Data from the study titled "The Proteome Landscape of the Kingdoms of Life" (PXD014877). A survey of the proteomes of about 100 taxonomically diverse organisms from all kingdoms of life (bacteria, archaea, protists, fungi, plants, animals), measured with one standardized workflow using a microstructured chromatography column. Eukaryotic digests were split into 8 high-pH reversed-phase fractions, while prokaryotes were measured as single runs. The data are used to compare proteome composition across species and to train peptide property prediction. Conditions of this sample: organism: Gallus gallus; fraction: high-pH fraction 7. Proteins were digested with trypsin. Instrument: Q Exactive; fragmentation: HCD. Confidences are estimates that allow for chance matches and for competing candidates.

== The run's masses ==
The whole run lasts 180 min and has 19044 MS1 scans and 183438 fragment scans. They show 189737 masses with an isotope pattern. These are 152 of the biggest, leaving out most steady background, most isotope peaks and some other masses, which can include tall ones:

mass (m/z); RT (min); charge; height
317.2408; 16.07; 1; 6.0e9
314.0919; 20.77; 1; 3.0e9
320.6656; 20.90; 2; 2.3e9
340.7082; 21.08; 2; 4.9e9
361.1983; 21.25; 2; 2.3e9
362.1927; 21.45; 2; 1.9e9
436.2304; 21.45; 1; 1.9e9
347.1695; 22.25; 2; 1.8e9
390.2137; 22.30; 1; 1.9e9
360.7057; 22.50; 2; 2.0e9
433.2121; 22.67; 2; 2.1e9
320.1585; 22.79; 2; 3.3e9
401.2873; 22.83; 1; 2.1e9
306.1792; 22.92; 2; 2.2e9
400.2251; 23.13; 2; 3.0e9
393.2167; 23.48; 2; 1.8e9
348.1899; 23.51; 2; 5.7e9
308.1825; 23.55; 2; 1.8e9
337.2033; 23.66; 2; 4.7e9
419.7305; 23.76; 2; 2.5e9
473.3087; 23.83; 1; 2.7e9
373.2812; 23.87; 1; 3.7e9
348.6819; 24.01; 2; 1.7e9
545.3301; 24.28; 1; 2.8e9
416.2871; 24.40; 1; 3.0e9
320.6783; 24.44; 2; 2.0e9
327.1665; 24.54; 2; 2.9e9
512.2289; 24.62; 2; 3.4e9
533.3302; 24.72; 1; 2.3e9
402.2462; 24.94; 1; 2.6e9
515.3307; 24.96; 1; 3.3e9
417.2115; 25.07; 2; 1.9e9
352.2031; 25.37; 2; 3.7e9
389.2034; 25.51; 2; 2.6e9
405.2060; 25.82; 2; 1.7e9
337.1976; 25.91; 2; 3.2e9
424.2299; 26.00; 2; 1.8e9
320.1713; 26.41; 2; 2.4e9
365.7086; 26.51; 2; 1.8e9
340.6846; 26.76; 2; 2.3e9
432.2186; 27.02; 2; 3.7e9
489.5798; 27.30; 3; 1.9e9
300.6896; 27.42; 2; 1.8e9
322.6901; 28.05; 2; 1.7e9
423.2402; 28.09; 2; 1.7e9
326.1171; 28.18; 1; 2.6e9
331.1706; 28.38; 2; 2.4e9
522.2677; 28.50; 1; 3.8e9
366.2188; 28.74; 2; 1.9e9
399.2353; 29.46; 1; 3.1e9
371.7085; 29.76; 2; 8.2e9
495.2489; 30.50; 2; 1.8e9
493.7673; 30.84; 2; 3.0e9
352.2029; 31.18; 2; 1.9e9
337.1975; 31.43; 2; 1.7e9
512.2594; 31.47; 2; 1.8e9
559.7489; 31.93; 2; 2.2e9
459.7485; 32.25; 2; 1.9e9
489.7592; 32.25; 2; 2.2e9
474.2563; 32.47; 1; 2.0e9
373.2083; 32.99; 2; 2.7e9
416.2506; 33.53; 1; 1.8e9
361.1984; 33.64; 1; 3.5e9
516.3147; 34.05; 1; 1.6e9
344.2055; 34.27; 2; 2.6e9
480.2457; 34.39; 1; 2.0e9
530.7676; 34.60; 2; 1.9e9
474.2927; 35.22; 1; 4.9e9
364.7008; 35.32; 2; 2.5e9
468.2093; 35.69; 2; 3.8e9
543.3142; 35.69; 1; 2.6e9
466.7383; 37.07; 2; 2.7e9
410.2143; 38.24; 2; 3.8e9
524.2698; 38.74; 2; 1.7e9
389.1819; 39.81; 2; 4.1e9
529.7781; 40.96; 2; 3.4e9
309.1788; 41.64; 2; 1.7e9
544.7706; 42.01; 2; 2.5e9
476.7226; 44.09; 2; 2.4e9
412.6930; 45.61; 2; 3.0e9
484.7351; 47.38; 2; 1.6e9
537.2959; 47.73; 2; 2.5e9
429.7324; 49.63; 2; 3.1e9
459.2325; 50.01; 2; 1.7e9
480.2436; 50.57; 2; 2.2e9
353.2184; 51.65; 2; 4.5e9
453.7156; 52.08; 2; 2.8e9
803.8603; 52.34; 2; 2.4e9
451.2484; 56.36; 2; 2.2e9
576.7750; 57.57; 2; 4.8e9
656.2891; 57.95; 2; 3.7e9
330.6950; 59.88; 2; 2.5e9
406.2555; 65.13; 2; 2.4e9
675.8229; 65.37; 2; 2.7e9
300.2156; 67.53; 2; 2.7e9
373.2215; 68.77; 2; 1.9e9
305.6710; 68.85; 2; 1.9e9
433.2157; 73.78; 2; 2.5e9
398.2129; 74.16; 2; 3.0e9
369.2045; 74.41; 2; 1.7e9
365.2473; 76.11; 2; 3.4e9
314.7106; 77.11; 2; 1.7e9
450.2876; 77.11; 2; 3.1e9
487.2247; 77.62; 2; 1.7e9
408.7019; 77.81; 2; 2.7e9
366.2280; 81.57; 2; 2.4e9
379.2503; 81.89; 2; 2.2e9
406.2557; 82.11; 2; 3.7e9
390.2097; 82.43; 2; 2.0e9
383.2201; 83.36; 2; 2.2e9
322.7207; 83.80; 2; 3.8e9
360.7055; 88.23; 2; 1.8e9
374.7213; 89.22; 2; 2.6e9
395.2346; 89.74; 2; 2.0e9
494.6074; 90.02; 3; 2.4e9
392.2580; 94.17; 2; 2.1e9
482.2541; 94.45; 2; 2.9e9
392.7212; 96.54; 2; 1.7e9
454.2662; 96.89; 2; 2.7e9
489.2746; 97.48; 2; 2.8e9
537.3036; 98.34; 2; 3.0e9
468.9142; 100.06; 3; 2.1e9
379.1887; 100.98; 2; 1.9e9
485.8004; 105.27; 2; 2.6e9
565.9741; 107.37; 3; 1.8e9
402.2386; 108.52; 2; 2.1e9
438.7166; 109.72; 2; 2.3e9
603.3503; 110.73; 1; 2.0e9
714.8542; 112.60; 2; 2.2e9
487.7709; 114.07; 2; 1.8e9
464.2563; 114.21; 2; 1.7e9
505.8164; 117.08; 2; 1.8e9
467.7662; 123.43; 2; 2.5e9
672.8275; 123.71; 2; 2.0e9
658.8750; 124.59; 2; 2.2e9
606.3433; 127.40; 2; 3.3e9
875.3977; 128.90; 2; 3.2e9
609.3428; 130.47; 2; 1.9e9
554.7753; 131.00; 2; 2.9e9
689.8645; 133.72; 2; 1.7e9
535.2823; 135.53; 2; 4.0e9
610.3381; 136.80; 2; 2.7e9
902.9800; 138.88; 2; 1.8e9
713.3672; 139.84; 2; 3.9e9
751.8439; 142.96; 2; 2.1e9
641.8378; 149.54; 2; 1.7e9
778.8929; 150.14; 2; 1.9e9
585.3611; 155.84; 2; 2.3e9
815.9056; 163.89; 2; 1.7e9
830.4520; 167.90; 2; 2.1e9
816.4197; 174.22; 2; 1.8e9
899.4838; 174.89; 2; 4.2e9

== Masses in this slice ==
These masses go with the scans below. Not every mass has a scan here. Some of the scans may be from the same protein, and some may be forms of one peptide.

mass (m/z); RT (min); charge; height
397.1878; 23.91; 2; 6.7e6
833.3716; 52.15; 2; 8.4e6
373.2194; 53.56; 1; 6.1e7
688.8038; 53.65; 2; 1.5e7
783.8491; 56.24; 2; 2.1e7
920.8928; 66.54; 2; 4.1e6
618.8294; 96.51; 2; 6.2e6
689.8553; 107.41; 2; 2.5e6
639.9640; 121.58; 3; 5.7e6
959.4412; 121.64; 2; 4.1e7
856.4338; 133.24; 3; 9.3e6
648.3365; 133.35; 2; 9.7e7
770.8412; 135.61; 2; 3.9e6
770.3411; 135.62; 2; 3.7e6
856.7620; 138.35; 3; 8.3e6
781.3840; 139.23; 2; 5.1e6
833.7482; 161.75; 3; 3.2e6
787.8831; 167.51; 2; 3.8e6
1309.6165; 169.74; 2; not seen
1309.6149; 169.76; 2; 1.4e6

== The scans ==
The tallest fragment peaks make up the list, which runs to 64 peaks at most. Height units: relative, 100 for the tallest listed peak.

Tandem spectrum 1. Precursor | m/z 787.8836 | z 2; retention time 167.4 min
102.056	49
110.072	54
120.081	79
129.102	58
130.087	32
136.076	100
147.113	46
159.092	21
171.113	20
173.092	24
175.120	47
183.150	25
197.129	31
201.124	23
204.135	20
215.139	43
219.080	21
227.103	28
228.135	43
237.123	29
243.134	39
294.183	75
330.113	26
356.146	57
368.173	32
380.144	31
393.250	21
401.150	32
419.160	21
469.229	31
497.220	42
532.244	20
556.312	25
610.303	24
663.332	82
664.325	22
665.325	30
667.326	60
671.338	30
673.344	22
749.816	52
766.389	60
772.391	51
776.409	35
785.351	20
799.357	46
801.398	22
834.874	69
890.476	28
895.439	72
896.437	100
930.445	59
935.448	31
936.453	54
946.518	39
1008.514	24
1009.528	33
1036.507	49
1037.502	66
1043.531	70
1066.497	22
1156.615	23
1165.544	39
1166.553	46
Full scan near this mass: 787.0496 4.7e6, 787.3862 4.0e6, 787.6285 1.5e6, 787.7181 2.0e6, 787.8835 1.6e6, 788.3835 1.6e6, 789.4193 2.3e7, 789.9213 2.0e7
Suggested sequence: DMTALLEQDVFHR, 99%
Protein: RB transcriptional corepressor like 1 (RBL1, A0A8V0ZZS3)
Peak assignments:
mz,ion
175.120,y1
673.344,y5
801.398,y6
930.445,y7
1043.531,y8
1156.615,y9
419.160,b4
532.244,b5
330.113,b3-H2O
401.150,b4-H2O
219.080,a2
102.056,imm(E)
110.072,imm(H)
120.081,imm(F)

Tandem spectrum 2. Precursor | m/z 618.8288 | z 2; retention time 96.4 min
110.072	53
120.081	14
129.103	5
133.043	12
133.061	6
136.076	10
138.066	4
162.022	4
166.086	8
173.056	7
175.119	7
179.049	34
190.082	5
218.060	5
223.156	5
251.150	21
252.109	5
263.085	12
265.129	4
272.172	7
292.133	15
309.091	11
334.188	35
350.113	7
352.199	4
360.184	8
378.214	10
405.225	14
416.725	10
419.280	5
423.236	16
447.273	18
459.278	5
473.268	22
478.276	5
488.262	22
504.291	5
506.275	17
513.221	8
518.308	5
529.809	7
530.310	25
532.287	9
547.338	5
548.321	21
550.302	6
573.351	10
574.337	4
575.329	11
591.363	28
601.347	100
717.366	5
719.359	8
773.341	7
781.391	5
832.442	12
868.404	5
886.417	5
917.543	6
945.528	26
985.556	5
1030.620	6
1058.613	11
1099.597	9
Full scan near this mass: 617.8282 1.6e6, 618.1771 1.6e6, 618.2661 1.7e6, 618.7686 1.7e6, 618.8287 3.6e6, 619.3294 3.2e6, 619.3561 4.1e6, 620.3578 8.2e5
Suggested sequence: HNVRPDLLLC[+57.0215], 99%
Protein: Lariat debranching enzyme (DBR1, Q5ZLM2)
Peak assignments:
mz,ion
179.049,y1
292.133,y2
985.556,y8
1099.597,y9
550.302,y9++
252.109,b2
719.359,b6
360.184,b6++
832.442,b7
416.725,b7++
945.528,b8
473.268,b8++
1058.613,b9
529.809,b9++
1030.620,a9
110.072,imm(H)
133.043,imm(C(cam))

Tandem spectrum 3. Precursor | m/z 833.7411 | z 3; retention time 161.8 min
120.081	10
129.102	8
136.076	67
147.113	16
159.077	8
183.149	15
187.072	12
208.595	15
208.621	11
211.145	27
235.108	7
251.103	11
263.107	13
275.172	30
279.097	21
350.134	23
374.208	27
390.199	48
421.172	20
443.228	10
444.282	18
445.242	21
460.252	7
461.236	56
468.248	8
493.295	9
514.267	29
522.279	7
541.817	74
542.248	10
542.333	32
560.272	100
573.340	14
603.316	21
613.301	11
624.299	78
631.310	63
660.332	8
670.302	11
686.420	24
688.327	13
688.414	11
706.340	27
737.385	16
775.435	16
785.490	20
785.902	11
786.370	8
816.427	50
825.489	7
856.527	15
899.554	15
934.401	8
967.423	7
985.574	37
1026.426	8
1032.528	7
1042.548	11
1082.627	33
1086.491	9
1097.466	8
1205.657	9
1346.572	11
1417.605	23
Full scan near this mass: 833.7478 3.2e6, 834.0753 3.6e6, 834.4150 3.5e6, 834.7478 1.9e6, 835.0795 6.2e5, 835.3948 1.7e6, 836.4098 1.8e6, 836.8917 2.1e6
Suggested sequence: YDITNQDHVMEAPPLSPFPSIK, 90%
Protein: RB transcriptional corepressor like 1 (RBL1, A0A8V0ZZS3)
Peak assignments:
mz,ion
147.113,y1
444.282,y4
688.414,y6
775.435,y7
985.574,y9
493.295,y9++
1082.627,y10
541.817,y10++
279.097,b2
1086.491,b9
1346.572,b11
1417.605,b12
129.102,y1-H2O
573.340,y5-H2O
816.427,y15-H2O++
251.103,a2
445.242,int. LSPF
120.081,imm(F)
136.076,imm(Y)

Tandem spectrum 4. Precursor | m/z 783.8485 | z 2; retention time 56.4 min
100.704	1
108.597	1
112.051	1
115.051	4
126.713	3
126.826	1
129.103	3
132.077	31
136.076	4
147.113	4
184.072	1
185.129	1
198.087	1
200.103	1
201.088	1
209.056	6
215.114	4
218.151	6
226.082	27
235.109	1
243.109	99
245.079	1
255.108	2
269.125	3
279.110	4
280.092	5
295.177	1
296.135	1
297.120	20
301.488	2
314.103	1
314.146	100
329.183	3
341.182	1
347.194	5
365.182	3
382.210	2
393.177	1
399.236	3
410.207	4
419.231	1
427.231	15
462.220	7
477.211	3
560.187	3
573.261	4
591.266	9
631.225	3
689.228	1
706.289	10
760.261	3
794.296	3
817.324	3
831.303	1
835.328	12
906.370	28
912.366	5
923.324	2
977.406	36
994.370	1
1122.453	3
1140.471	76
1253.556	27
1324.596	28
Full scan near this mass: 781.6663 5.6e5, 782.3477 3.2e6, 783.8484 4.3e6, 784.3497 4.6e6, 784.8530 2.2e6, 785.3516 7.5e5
Suggested sequence: NQAIYAAEDEDEAK, 99%
Protein: Lariat debranching enzyme (DBR1, Q5ZLM2)
Peak assignments:
mz,ion
147.113,y1
218.151,y2
347.194,y3
462.220,y4
591.266,y5
706.289,y6
835.328,y7
906.370,y8
977.406,y9
1140.471,y10
1253.556,y11
1324.596,y12
243.109,b2
314.146,b3
427.231,b4
129.103,y1-H2O
329.183,y3-H2O
817.324,y7-H2O
1122.453,y10-H2O
226.082,b2-NH3
296.135,b3-H2O
297.120,b3-NH3
410.207,b4-NH3
215.114,a2
399.236,a4
185.129,int. AI
200.103,int. QA
201.088,int. AE
235.109,int. YA
245.079,int. ED
419.231,int. AIYA
136.076,imm(Y)

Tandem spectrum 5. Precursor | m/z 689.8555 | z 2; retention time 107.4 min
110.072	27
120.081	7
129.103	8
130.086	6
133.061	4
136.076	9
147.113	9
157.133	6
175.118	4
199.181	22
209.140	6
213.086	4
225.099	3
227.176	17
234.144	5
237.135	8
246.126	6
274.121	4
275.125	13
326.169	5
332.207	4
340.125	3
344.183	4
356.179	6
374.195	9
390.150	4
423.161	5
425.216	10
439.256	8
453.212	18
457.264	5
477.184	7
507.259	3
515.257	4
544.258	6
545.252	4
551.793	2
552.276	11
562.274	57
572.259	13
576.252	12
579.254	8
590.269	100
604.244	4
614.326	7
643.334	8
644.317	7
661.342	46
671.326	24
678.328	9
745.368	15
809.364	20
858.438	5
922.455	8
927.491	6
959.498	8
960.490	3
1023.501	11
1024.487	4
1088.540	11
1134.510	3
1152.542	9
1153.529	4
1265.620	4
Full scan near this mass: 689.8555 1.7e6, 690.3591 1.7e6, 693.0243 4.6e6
Suggested sequence: ILETIMVQEM[+15.9949]R, 98%
Protein: RB transcriptional corepressor like 1 (RBL1, A0A8V0ZZS3)
Peak assignments:
mz,ion
175.118,y1
579.254,y4
678.328,y5
809.364,y6
922.455,y7
1023.501,y8
1152.542,y9
1265.620,y10
227.176,b2
457.264,b4
515.257,y4-CH4SO
614.326,y5-CH4SO
745.368,y6-CH4SO
453.212,y7-NH3++
959.498,y8-CH4SO
1088.540,y9-CH4SO
1134.510,y9-H2O
439.256,b4-H2O
199.181,a2
326.169,int. LET-H2O
344.183,int. LET

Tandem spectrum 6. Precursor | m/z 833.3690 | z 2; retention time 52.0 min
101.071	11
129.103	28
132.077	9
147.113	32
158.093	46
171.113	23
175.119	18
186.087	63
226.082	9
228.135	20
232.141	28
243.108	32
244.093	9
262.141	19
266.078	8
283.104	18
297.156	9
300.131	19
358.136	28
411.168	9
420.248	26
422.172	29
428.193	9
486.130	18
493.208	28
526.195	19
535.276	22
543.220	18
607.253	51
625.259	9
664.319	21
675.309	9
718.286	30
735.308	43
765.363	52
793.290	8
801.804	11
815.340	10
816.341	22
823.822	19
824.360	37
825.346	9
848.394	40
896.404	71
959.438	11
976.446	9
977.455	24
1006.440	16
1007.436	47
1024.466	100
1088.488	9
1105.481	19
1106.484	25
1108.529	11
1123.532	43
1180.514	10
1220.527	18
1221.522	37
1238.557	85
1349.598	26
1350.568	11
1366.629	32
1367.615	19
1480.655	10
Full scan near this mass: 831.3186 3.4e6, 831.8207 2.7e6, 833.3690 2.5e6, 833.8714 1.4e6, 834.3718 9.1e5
Suggested sequence: NANQDVQMTEDSSVK, 99%
Protein: RB transcriptional corepressor like 1 (RBL1, A0A8V0ZZS3)
Peak assignments:
mz,ion
147.113,y1
420.248,y4
535.276,y5
664.319,y6
765.363,y7
896.404,y8
1024.466,y9
1123.532,y10
1238.557,y11
1366.629,y12
1480.655,y13
186.087,b2
300.131,b3
428.193,b4
543.220,b5
129.103,y1-H2O
1006.440,y9-H2O
1007.436,y9-NH3
1106.484,y10-NH3
1220.527,y11-H2O
1221.522,y11-NH3
1349.598,y12-NH3
675.309,y12-NH3++
283.104,b3-NH3
411.168,b4-NH3
526.195,b5-NH3
625.259,b6-NH3
158.093,a2
824.360,prec-H2O++
243.108,int. NQ
244.093,int. QD
358.136,int. NQD
101.071,imm(Q)
Looks chimeric with: LGGSEDEQIQNAC[+57.0215]DK/2 at m/z 832.37, with b2 171.113, b3 228.135, y2 262.141, y3 422.172, y4 493.208, y5 607.253, y6 735.308, b8 816.341, y7 848.394

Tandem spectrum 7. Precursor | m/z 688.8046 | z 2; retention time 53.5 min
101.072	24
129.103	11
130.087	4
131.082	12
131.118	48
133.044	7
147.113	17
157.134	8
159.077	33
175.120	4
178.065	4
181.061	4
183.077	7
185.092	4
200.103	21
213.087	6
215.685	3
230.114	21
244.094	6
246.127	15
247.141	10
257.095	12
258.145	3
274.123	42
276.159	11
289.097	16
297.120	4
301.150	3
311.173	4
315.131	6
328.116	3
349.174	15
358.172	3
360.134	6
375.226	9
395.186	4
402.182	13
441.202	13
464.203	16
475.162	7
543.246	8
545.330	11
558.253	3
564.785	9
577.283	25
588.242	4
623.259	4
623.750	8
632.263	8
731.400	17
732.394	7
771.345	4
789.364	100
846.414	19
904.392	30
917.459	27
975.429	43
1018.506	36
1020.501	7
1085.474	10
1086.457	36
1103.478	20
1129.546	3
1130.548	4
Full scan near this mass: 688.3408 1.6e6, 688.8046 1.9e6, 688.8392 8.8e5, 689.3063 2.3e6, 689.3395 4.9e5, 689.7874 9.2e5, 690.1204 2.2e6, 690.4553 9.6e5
Suggested sequence: LC[+57.0215]QADPDLDSDK, 99%
Protein: Potassium channel tetramerization domain containing 5 (KCTD5, A0A8V0ZT21)
Peak assignments:
mz,ion
147.113,y1
349.174,y3
464.203,y4
577.283,y5
789.364,y7
395.186,y7++
904.392,y8
975.429,y9
1103.478,y10
632.263,y11++
274.123,b2
402.182,b3
588.242,b5
129.103,y1-H2O
130.087,y1-NH3
1085.474,y10-H2O
1086.457,y10-NH3
543.246,y10-H2O++
623.259,y11-H2O++
623.750,y11-NH3++
246.127,a2
185.092,int. DP-CO
200.103,int. QA
213.087,int. DP
289.097,int. C[+57.0215]Q
315.131,int. QAD
328.116,int. DPD
360.134,int. C[+57.0215]QA
441.202,int. DPDL
475.162,int. C[+57.0215]QAD
101.072,imm(Q)
133.044,imm(C(cam))

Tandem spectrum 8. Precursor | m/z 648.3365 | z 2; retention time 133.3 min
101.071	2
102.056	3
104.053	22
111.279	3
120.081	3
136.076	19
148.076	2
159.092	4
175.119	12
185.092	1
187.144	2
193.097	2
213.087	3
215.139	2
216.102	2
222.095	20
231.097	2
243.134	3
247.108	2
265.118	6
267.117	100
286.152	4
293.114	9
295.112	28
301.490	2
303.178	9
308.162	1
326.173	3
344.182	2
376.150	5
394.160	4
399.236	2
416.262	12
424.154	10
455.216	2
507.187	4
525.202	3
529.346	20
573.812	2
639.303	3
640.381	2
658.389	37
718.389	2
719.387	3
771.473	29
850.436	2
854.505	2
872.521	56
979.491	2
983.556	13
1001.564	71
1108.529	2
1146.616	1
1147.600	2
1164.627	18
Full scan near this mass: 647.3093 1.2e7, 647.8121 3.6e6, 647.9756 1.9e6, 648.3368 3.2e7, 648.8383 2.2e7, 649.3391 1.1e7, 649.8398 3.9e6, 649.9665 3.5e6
Suggested sequence: MYETLELLQR, 99%
Protein: Lariat debranching enzyme (DBR1, Q5ZLM2)
Peak assignments:
mz,ion
175.119,y1
303.178,y2
416.262,y3
529.346,y4
658.389,y5
771.473,y6
872.521,y7
1001.564,y8
1164.627,y9
295.112,b2
424.154,b3
525.202,b4
286.152,y2-NH3
399.236,y3-NH3
640.381,y5-H2O
854.505,y7-H2O
983.556,y8-H2O
1146.616,y9-H2O
1147.600,y9-NH3
573.812,y9-H2O++
507.187,b4-H2O
267.117,a2
187.144,int. TL-CO
213.087,int. ET-H2O
215.139,int. TL
231.097,int. ET
243.134,int. LE
265.118,int. YE-CO
293.114,int. YE
326.173,int. ETL-H2O
344.182,int. ETL
376.150,int. YET-H2O
394.160,int. YET
101.071,imm(Q)
102.056,imm(E)
104.053,imm(M)
136.076,imm(Y)

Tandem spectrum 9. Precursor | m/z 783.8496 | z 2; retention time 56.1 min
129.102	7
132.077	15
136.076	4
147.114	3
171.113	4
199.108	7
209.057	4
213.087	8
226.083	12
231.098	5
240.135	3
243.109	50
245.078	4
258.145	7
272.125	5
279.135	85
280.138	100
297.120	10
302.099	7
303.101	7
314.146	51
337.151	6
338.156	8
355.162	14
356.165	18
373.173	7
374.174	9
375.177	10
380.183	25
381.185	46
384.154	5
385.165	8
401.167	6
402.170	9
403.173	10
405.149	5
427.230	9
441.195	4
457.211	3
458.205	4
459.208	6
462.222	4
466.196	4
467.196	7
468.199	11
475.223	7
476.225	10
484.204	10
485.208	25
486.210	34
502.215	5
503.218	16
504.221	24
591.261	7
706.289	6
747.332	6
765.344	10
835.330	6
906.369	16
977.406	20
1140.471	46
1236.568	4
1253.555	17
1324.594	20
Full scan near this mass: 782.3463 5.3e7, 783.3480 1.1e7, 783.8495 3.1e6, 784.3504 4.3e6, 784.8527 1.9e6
The same precursor as scan 4 and at about the same time. Recurring here: that scan's y5, y6, y7, y8, y9, y10, y11 and y12.
Suggested sequence: NQAIYAAEDEDEAK, 99%
Protein: Lariat debranching enzyme (DBR1, Q5ZLM2)
Peak assignments:
mz,ion
147.114,y1
462.222,y4
591.261,y5
706.289,y6
835.330,y7
906.369,y8
977.406,y9
1140.471,y10
1253.555,y11
1324.594,y12
243.109,b2
314.146,b3
427.230,b4
129.102,y1-H2O
226.083,b2-NH3
297.120,b3-NH3
272.125,int. AAE
136.076,imm(Y)

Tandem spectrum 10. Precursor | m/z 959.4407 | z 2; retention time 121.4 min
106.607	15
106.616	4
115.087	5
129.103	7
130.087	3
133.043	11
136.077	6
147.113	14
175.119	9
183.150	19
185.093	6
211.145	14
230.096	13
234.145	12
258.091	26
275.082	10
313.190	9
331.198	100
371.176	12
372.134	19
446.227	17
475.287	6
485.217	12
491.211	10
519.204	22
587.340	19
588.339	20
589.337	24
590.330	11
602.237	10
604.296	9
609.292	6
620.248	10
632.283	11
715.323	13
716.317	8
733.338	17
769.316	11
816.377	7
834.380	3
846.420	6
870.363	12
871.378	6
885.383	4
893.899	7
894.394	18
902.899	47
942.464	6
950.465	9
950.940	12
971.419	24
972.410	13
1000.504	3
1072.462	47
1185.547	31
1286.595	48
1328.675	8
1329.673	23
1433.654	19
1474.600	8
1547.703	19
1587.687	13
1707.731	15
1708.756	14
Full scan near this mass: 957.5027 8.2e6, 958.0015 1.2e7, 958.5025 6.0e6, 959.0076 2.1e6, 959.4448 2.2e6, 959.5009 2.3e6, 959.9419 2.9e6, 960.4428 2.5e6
Suggested sequence: IPC[+57.0215]NFTLTTTC[+57.0215]YDPSK, 99%
Protein: Lariat debranching enzyme (DBR1, Q5ZLM2)
Peak assignments:
mz,ion
147.113,y1
234.145,y2
331.198,y3
446.227,y4
609.292,y5
769.316,y6
870.363,y7
971.419,y8
1072.462,y9
1185.547,y10
1286.595,y11
1433.654,y12
1547.703,y13
1707.731,y14
902.899,y15++
211.145,b2
371.176,b3
485.217,b4
632.283,b5
733.338,b6
846.420,b7
1587.687,b13
129.103,y1-H2O
130.087,y1-NH3
313.190,y3-H2O
893.899,y15-H2O++
894.394,y15-NH3++
715.323,b6-H2O
716.317,b6-NH3
183.150,a2
604.296,a5
950.940,prec-NH3++
185.093,int. PS
230.096,int. PC[+57.0215]-CO
258.091,int. PC[+57.0215]
275.082,int. C[+57.0215]N
372.134,int. PC[+57.0215]N
519.204,int. PC[+57.0215]NF
620.248,int. PC[+57.0215]NFT
133.043,imm(C(cam))
136.077,imm(Y)

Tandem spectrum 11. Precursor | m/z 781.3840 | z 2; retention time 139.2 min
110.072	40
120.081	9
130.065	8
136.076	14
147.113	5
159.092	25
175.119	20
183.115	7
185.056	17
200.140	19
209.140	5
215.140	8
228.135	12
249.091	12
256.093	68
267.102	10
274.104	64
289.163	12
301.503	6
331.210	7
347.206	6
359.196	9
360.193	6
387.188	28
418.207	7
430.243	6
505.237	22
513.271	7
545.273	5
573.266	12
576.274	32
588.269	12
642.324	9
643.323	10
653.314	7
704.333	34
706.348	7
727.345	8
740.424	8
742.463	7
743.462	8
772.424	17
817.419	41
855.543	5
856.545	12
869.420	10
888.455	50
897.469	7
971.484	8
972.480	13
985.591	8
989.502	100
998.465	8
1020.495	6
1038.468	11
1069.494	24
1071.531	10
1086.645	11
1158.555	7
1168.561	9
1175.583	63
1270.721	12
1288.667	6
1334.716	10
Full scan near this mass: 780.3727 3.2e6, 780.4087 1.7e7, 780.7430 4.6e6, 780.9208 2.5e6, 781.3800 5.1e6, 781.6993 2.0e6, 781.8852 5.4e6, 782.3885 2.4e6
Suggested sequence: DSALWTALQASENR, 99%
Protein: RB transcriptional corepressor like 1 (RBL1, A0A8V0ZZS3)
Peak assignments:
mz,ion
175.119,y1
289.163,y2
418.207,y3
505.237,y4
576.274,y5
704.333,y6
817.419,y7
888.455,y8
989.502,y9
1175.583,y10
1288.667,y11
274.104,b3
387.188,b4
573.266,b5
971.484,y9-H2O
972.480,y9-NH3
1158.555,y10-NH3
185.056,b2-H2O
256.093,b3-H2O
727.345,b7-H2O
359.196,a4
545.273,a5
159.092,imm(W)
Looks chimeric with: LDNC[+57.0215]HSTPIHVAEYMLDTAR/3 at m/z 781.70, with y3 347.206, y7 869.420, y8 998.465, b9 1038.468, y9 1069.494, y10 1168.561

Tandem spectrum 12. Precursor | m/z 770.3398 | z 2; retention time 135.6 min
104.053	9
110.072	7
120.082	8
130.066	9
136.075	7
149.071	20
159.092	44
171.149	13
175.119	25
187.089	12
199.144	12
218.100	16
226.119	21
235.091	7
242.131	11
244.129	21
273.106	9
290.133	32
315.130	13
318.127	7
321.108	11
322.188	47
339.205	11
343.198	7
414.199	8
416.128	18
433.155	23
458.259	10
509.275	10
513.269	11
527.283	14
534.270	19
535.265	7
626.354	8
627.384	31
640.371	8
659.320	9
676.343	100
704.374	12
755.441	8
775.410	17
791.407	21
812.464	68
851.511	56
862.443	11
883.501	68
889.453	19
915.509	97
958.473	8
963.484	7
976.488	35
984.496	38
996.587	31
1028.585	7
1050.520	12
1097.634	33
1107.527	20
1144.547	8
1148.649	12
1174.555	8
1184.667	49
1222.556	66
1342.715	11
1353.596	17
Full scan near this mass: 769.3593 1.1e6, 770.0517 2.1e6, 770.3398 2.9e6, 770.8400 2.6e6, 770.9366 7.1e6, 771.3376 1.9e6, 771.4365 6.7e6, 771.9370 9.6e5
Suggested sequence: WMDMSNVPQEFR, 99%
Protein: RB transcriptional corepressor like 1 (RBL1, A0A8V0ZZS3)
Peak assignments:
mz,ion
175.119,y1
322.188,y2
676.343,y5
775.410,y6
889.453,y7
976.488,y8
1107.527,y9
1222.556,y10
1353.596,y11
318.127,b2
433.155,b3
659.320,y5-NH3
958.473,y8-H2O
290.133,a2
104.053,imm(M)
120.082,imm(F)
159.092,imm(W)
Looks chimeric with: AATLSTLAGQPLLER/2 at m/z 770.94, with b3 244.129, y5 627.384, y6 755.441, y7 812.464, y8 883.501, y9 996.587, y10 1097.634, y11 1184.667

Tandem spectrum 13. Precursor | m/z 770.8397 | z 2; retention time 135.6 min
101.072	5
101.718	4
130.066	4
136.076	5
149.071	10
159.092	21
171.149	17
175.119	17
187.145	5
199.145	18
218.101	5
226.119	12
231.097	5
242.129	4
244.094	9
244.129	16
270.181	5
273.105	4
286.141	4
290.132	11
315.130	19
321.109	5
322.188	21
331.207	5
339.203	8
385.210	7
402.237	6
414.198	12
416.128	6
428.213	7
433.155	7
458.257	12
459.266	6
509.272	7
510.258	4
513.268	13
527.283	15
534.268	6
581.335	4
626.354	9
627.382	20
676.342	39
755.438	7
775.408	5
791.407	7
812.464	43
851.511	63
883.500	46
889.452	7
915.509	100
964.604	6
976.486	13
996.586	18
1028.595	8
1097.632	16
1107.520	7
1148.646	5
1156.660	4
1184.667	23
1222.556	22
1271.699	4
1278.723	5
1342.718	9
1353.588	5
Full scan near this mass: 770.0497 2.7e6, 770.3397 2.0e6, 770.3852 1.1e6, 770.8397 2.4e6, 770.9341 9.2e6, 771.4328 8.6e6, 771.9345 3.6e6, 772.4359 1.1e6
Suggested sequence: WMDMSNVPQEFR via the M+1 peak, 99%
Protein: RB transcriptional corepressor like 1 (RBL1, A0A8V0ZZS3)
Peak assignments:
mz,ion
175.119,y1
322.188,y2
676.342,y5
775.408,y6
889.452,y7
976.486,y8
1107.520,y9
1222.556,y10
1353.588,y11
433.155,b3
290.132,a2
101.072,imm(Q)
159.092,imm(W)

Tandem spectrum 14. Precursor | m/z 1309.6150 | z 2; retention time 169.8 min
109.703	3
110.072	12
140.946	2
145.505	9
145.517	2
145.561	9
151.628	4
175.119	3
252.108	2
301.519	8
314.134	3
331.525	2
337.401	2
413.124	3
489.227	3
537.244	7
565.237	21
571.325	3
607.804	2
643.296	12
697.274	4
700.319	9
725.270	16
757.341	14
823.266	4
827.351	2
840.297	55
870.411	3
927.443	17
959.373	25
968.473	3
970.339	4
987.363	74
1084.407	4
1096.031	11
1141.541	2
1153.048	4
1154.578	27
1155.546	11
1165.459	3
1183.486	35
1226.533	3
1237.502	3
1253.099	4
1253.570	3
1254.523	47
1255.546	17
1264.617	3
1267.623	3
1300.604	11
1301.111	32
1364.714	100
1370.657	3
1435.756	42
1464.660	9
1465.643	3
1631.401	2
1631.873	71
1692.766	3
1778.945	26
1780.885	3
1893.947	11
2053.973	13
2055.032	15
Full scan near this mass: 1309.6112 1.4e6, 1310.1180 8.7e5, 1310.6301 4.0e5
Suggested sequence: [+42.0106]-AAENHC[+57.0215]DFPVAPIGGLGLGGPGGPC[+57.0215]R, 99%
Protein: Potassium channel tetramerization domain containing 5 (KCTD5, A0A8V0ZT21)
Peak assignments:
mz,ion
175.119,y1
489.227,y4
643.296,y6
700.319,y7
757.341,y8
927.443,y10
1154.578,y13
1364.714,y15
1435.756,y16
1631.873,y18
1778.945,y19
1893.947,y20
2053.973,y21
1096.031,y22++
1153.048,y23++
1253.099,y25++
314.134,b3
565.237,b5
725.270,b6
840.297,b7
987.363,b8
1084.407,b9
1183.486,b10
1254.523,b11
1464.660,b13
823.266,b7-NH3
970.339,b8-NH3
1165.459,b10-H2O
1237.502,b11-NH3
537.244,a5
697.274,a6
959.373,a8
1226.533,a11
1300.604,prec-H2O++
1301.111,prec-NH3++
252.108,int. NH
413.124,int. HC[+57.0215]D
110.072,imm(H)

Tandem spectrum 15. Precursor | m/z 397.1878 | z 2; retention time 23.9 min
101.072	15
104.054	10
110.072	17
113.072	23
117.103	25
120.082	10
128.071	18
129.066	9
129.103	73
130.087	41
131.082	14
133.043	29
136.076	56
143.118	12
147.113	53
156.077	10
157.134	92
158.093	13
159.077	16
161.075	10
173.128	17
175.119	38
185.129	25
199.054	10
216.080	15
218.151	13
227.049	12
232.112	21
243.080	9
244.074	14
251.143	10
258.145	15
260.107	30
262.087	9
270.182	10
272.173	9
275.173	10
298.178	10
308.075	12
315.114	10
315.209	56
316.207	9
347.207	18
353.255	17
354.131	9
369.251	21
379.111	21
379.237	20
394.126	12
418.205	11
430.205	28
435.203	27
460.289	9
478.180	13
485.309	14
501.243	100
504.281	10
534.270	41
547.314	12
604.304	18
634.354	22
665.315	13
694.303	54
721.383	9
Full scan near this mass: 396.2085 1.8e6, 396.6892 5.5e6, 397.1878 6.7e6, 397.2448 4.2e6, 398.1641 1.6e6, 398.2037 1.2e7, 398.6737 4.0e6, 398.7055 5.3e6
Suggested sequence: C[+57.0215]M[+15.9949]AVPAK via the M+1 peak, 90%
Protein: Lariat debranching enzyme (DBR1, Q5ZLM2)
Peak assignments:
mz,ion
147.113,y1
218.151,y2
485.309,y5
308.075,b2
379.111,b3
478.180,b4
129.103,y1-H2O
130.087,y1-NH3
298.178,y3-NH3
244.074,b2-CH4SO
315.114,b3-CH4SO
133.043,a1
104.054,imm(M)

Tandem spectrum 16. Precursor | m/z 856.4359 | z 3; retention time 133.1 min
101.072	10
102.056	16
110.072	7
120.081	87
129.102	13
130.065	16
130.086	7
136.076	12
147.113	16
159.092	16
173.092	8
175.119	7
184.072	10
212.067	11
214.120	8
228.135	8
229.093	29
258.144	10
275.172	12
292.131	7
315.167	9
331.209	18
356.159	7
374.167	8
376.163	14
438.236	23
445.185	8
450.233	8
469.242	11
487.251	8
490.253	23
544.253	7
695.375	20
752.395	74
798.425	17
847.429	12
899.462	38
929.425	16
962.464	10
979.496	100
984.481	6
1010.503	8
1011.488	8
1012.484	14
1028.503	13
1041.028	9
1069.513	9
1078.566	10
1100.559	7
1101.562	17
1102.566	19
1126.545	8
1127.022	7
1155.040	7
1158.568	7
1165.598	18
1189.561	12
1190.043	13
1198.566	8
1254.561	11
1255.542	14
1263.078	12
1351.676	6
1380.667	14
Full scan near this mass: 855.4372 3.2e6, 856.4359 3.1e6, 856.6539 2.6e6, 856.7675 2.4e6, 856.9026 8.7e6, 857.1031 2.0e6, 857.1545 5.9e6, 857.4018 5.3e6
Suggested sequence: ATNSLINVTQSSWSVPENNGLHAK, 90%
Protein: Lariat debranching enzyme (DBR1, Q5ZLM2)
Peak assignments:
mz,ion
147.113,y1
979.496,y9
490.253,y9++
1078.566,y10
1165.598,y11
1351.676,y12
984.481,y18++
1041.028,y19++
173.092,b2
374.167,b4
487.251,b5
129.102,y1-H2O
130.086,y1-NH3
962.464,y9-NH3
356.159,b4-H2O
469.242,b5-H2O
315.167,int. NSL
101.072,imm(Q)
102.056,imm(E)
110.072,imm(H)
159.092,imm(W)

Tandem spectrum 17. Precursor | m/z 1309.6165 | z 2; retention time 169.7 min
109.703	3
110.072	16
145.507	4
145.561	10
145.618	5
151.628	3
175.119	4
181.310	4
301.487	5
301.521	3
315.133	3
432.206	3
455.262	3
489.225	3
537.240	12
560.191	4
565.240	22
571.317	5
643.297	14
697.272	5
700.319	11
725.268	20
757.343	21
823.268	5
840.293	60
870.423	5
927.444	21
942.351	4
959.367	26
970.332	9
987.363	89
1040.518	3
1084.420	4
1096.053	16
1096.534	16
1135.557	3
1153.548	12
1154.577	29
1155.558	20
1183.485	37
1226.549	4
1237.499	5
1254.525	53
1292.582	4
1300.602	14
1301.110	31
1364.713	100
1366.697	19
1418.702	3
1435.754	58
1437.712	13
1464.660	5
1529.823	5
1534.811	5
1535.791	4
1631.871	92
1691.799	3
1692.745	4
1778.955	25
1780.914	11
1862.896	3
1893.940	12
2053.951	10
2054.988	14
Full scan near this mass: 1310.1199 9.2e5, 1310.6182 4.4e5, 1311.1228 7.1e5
Same precursor as scan 14 and at about the same time. Recurring here: that scan's y8, y10, y13, y15, y16, y18, y19 and y20.
Suggested sequence: [+42.0106]-AAENHC[+57.0215]DFPVAPIGGLGLGGPGGPC[+57.0215]R, 99%
Protein: Potassium channel tetramerization domain containing 5 (KCTD5, A0A8V0ZT21)
Peak assignments:
mz,ion
175.119,y1
432.206,y3
489.225,y4
643.297,y6
700.319,y7
757.343,y8
870.423,y9
927.444,y10
1040.518,y11
1154.577,y13
1364.713,y15
1435.754,y16
1534.811,y17
1631.871,y18
1778.955,y19
1893.940,y20
565.240,b5
725.268,b6
840.293,b7
987.363,b8
1084.420,b9
1183.485,b10
1254.525,b11
1464.660,b13
1691.799,b16
1418.702,y16-NH3
823.268,b7-NH3
970.332,b8-NH3
1237.499,b11-NH3
2054.988,b21-H2O
537.240,a5
697.272,a6
959.367,a8
1300.602,prec-H2O++
1301.110,prec-NH3++
315.133,int. AEN
560.191,int. HC[+57.0215]DF
110.072,imm(H)

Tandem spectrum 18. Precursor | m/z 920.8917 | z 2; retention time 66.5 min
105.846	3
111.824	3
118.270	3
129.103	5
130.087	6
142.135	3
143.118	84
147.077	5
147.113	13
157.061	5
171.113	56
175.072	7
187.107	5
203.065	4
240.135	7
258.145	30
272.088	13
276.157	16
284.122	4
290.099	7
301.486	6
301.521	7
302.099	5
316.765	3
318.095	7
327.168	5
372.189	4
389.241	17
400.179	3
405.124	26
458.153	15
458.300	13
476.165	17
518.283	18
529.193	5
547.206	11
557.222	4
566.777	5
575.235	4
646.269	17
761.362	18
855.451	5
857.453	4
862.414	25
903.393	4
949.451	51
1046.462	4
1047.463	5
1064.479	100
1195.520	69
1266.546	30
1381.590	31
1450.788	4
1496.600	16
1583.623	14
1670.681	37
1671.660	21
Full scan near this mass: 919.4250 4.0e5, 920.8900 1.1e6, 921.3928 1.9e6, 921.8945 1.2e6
Suggested sequence: AVSSDDAMDSTNEELEK, 99%
Protein: Lariat debranching enzyme (DBR1, Q5ZLM2)
Peak assignments:
mz,ion
147.113,y1
276.157,y2
389.241,y3
518.283,y4
761.362,y6
862.414,y7
949.451,y8
1064.479,y9
1195.520,y10
1266.546,y11
1381.590,y12
1496.600,y13
1583.623,y14
1670.681,y15
171.113,b2
258.145,b3
575.235,b6
646.269,b7
129.103,y1-H2O
130.087,y1-NH3
1046.462,y9-H2O
1047.463,y9-NH3
240.135,b3-H2O
327.168,b4-H2O
557.222,b6-H2O
143.118,a2
147.077,int. SS-CO
157.061,int. SS-H2O
175.072,int. SS
187.107,int. VS
203.065,int. SD
272.088,int. SSD-H2O
290.099,int. SSD
302.099,int. DDA
318.095,int. SDD
405.124,int. SSDD

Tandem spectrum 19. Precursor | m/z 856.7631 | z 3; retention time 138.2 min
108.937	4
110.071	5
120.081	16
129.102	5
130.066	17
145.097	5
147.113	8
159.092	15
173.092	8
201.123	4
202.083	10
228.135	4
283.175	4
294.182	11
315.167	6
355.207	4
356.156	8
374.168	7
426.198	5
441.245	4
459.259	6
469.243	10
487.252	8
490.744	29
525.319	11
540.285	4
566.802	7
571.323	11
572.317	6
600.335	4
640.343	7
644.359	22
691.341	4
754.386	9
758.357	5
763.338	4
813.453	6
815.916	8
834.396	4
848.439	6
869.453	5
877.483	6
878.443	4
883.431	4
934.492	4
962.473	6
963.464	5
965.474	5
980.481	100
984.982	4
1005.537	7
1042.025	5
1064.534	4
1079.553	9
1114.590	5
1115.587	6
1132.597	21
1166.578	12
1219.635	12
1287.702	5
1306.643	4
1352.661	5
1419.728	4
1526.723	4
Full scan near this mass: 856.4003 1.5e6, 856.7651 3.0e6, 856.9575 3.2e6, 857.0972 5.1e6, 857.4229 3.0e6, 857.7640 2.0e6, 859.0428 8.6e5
Compared with scan 16, the neutral mass is about 0.98 Da heavier. Shared peaks include that scan's b2, b4, b5 and y1. Moved by the same mass, divided by the ion's charge: that scan's y9 to 980.481, y9++ to 490.744, y10 to 1079.553, y11 to 1166.578, y12 to 1352.661.
Suggested sequence: ATNSLINVTQSSWSVPENN[+0.9840]GLHAK, 98%
Protein: Lariat debranching enzyme (DBR1, Q5ZLM2)
Peak assignments:
mz,ion
147.113,y1
355.207,y3
525.319,y5
640.343,y6
754.386,y7
883.431,y8
980.481,y9
490.744,y9++
1079.553,y10
540.285,y10++
1166.578,y11
1352.661,y12
1526.723,y14
984.982,y18++
173.092,b2
374.168,b4
487.252,b5
600.335,b6
813.453,b8
129.102,y1-H2O
201.123,y2-NH3
962.473,y9-H2O
963.464,y9-NH3
356.156,b4-H2O
469.243,b5-H2O
145.097,a2
459.259,a5
202.083,int. NS
228.135,int. IN
315.167,int. NSL
110.071,imm(H)
159.092,imm(W)

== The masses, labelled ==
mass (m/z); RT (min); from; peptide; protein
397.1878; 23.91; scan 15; C[+57.0215]M[+15.9949]AVPAK via the M+1 peak; DBR1
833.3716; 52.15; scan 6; NANQDVQMTEDSSVK; RBL1
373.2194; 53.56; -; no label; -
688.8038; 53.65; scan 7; LC[+57.0215]QADPDLDSDK; KCTD5
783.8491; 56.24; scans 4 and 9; NQAIYAAEDEDEAK; DBR1
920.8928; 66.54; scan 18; AVSSDDAMDSTNEELEK; DBR1
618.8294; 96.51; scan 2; HNVRPDLLLC[+57.0215]; DBR1
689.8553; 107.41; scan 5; ILETIMVQEM[+15.9949]R; RBL1
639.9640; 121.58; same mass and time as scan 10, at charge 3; IPC[+57.0215]NFTLTTTC[+57.0215]YDPSK; DBR1
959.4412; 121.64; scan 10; IPC[+57.0215]NFTLTTTC[+57.0215]YDPSK; DBR1
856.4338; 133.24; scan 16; ATNSLINVTQSSWSVPENNGLHAK; DBR1
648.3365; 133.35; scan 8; MYETLELLQR; DBR1
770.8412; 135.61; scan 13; WMDMSNVPQEFR via the M+1 peak; RBL1
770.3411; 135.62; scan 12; WMDMSNVPQEFR; RBL1
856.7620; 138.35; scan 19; ATNSLINVTQSSWSVPENN[+0.9840]GLHAK; DBR1
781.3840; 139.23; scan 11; DSALWTALQASENR; RBL1
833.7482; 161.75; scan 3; YDITNQDHVMEAPPLSPFPSIK; RBL1
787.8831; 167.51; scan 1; DMTALLEQDVFHR; RBL1
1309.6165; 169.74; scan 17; [+42.0106]-AAENHC[+57.0215]DFPVAPIGGLGLGGPGGPC[+57.0215]R; KCTD5
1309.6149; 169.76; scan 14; [+42.0106]-AAENHC[+57.0215]DFPVAPIGGLGLGGPGGPC[+57.0215]R; KCTD5

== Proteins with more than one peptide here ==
- Scans 1, 3, 5, 6, 11, 12 and 13: 6 peptides of RB transcriptional corepressor like 1 (RBL1, A0A8V0ZZS3). These scans cover residues 107-118, 509-519, 525-537, 609-622, 924-938 and 981-1002 of its 1100 residues.
- Scans 2, 4, 8, 9, 10, 15, 16, 18 and 19: 7 peptides of Lariat debranching enzyme (DBR1, Q5ZLM2). These scans cover residues 16-25, 27-36, 51-57, 291-314, 337-352, 471-487 and 523-536 of its 536 residues.
- Scans 7, 14 and 17: 2 peptides of Potassium channel tetramerization domain containing 5 (KCTD5, A0A8V0ZT21). These scans cover residues 2-27 and 70-81 of its 270 residues.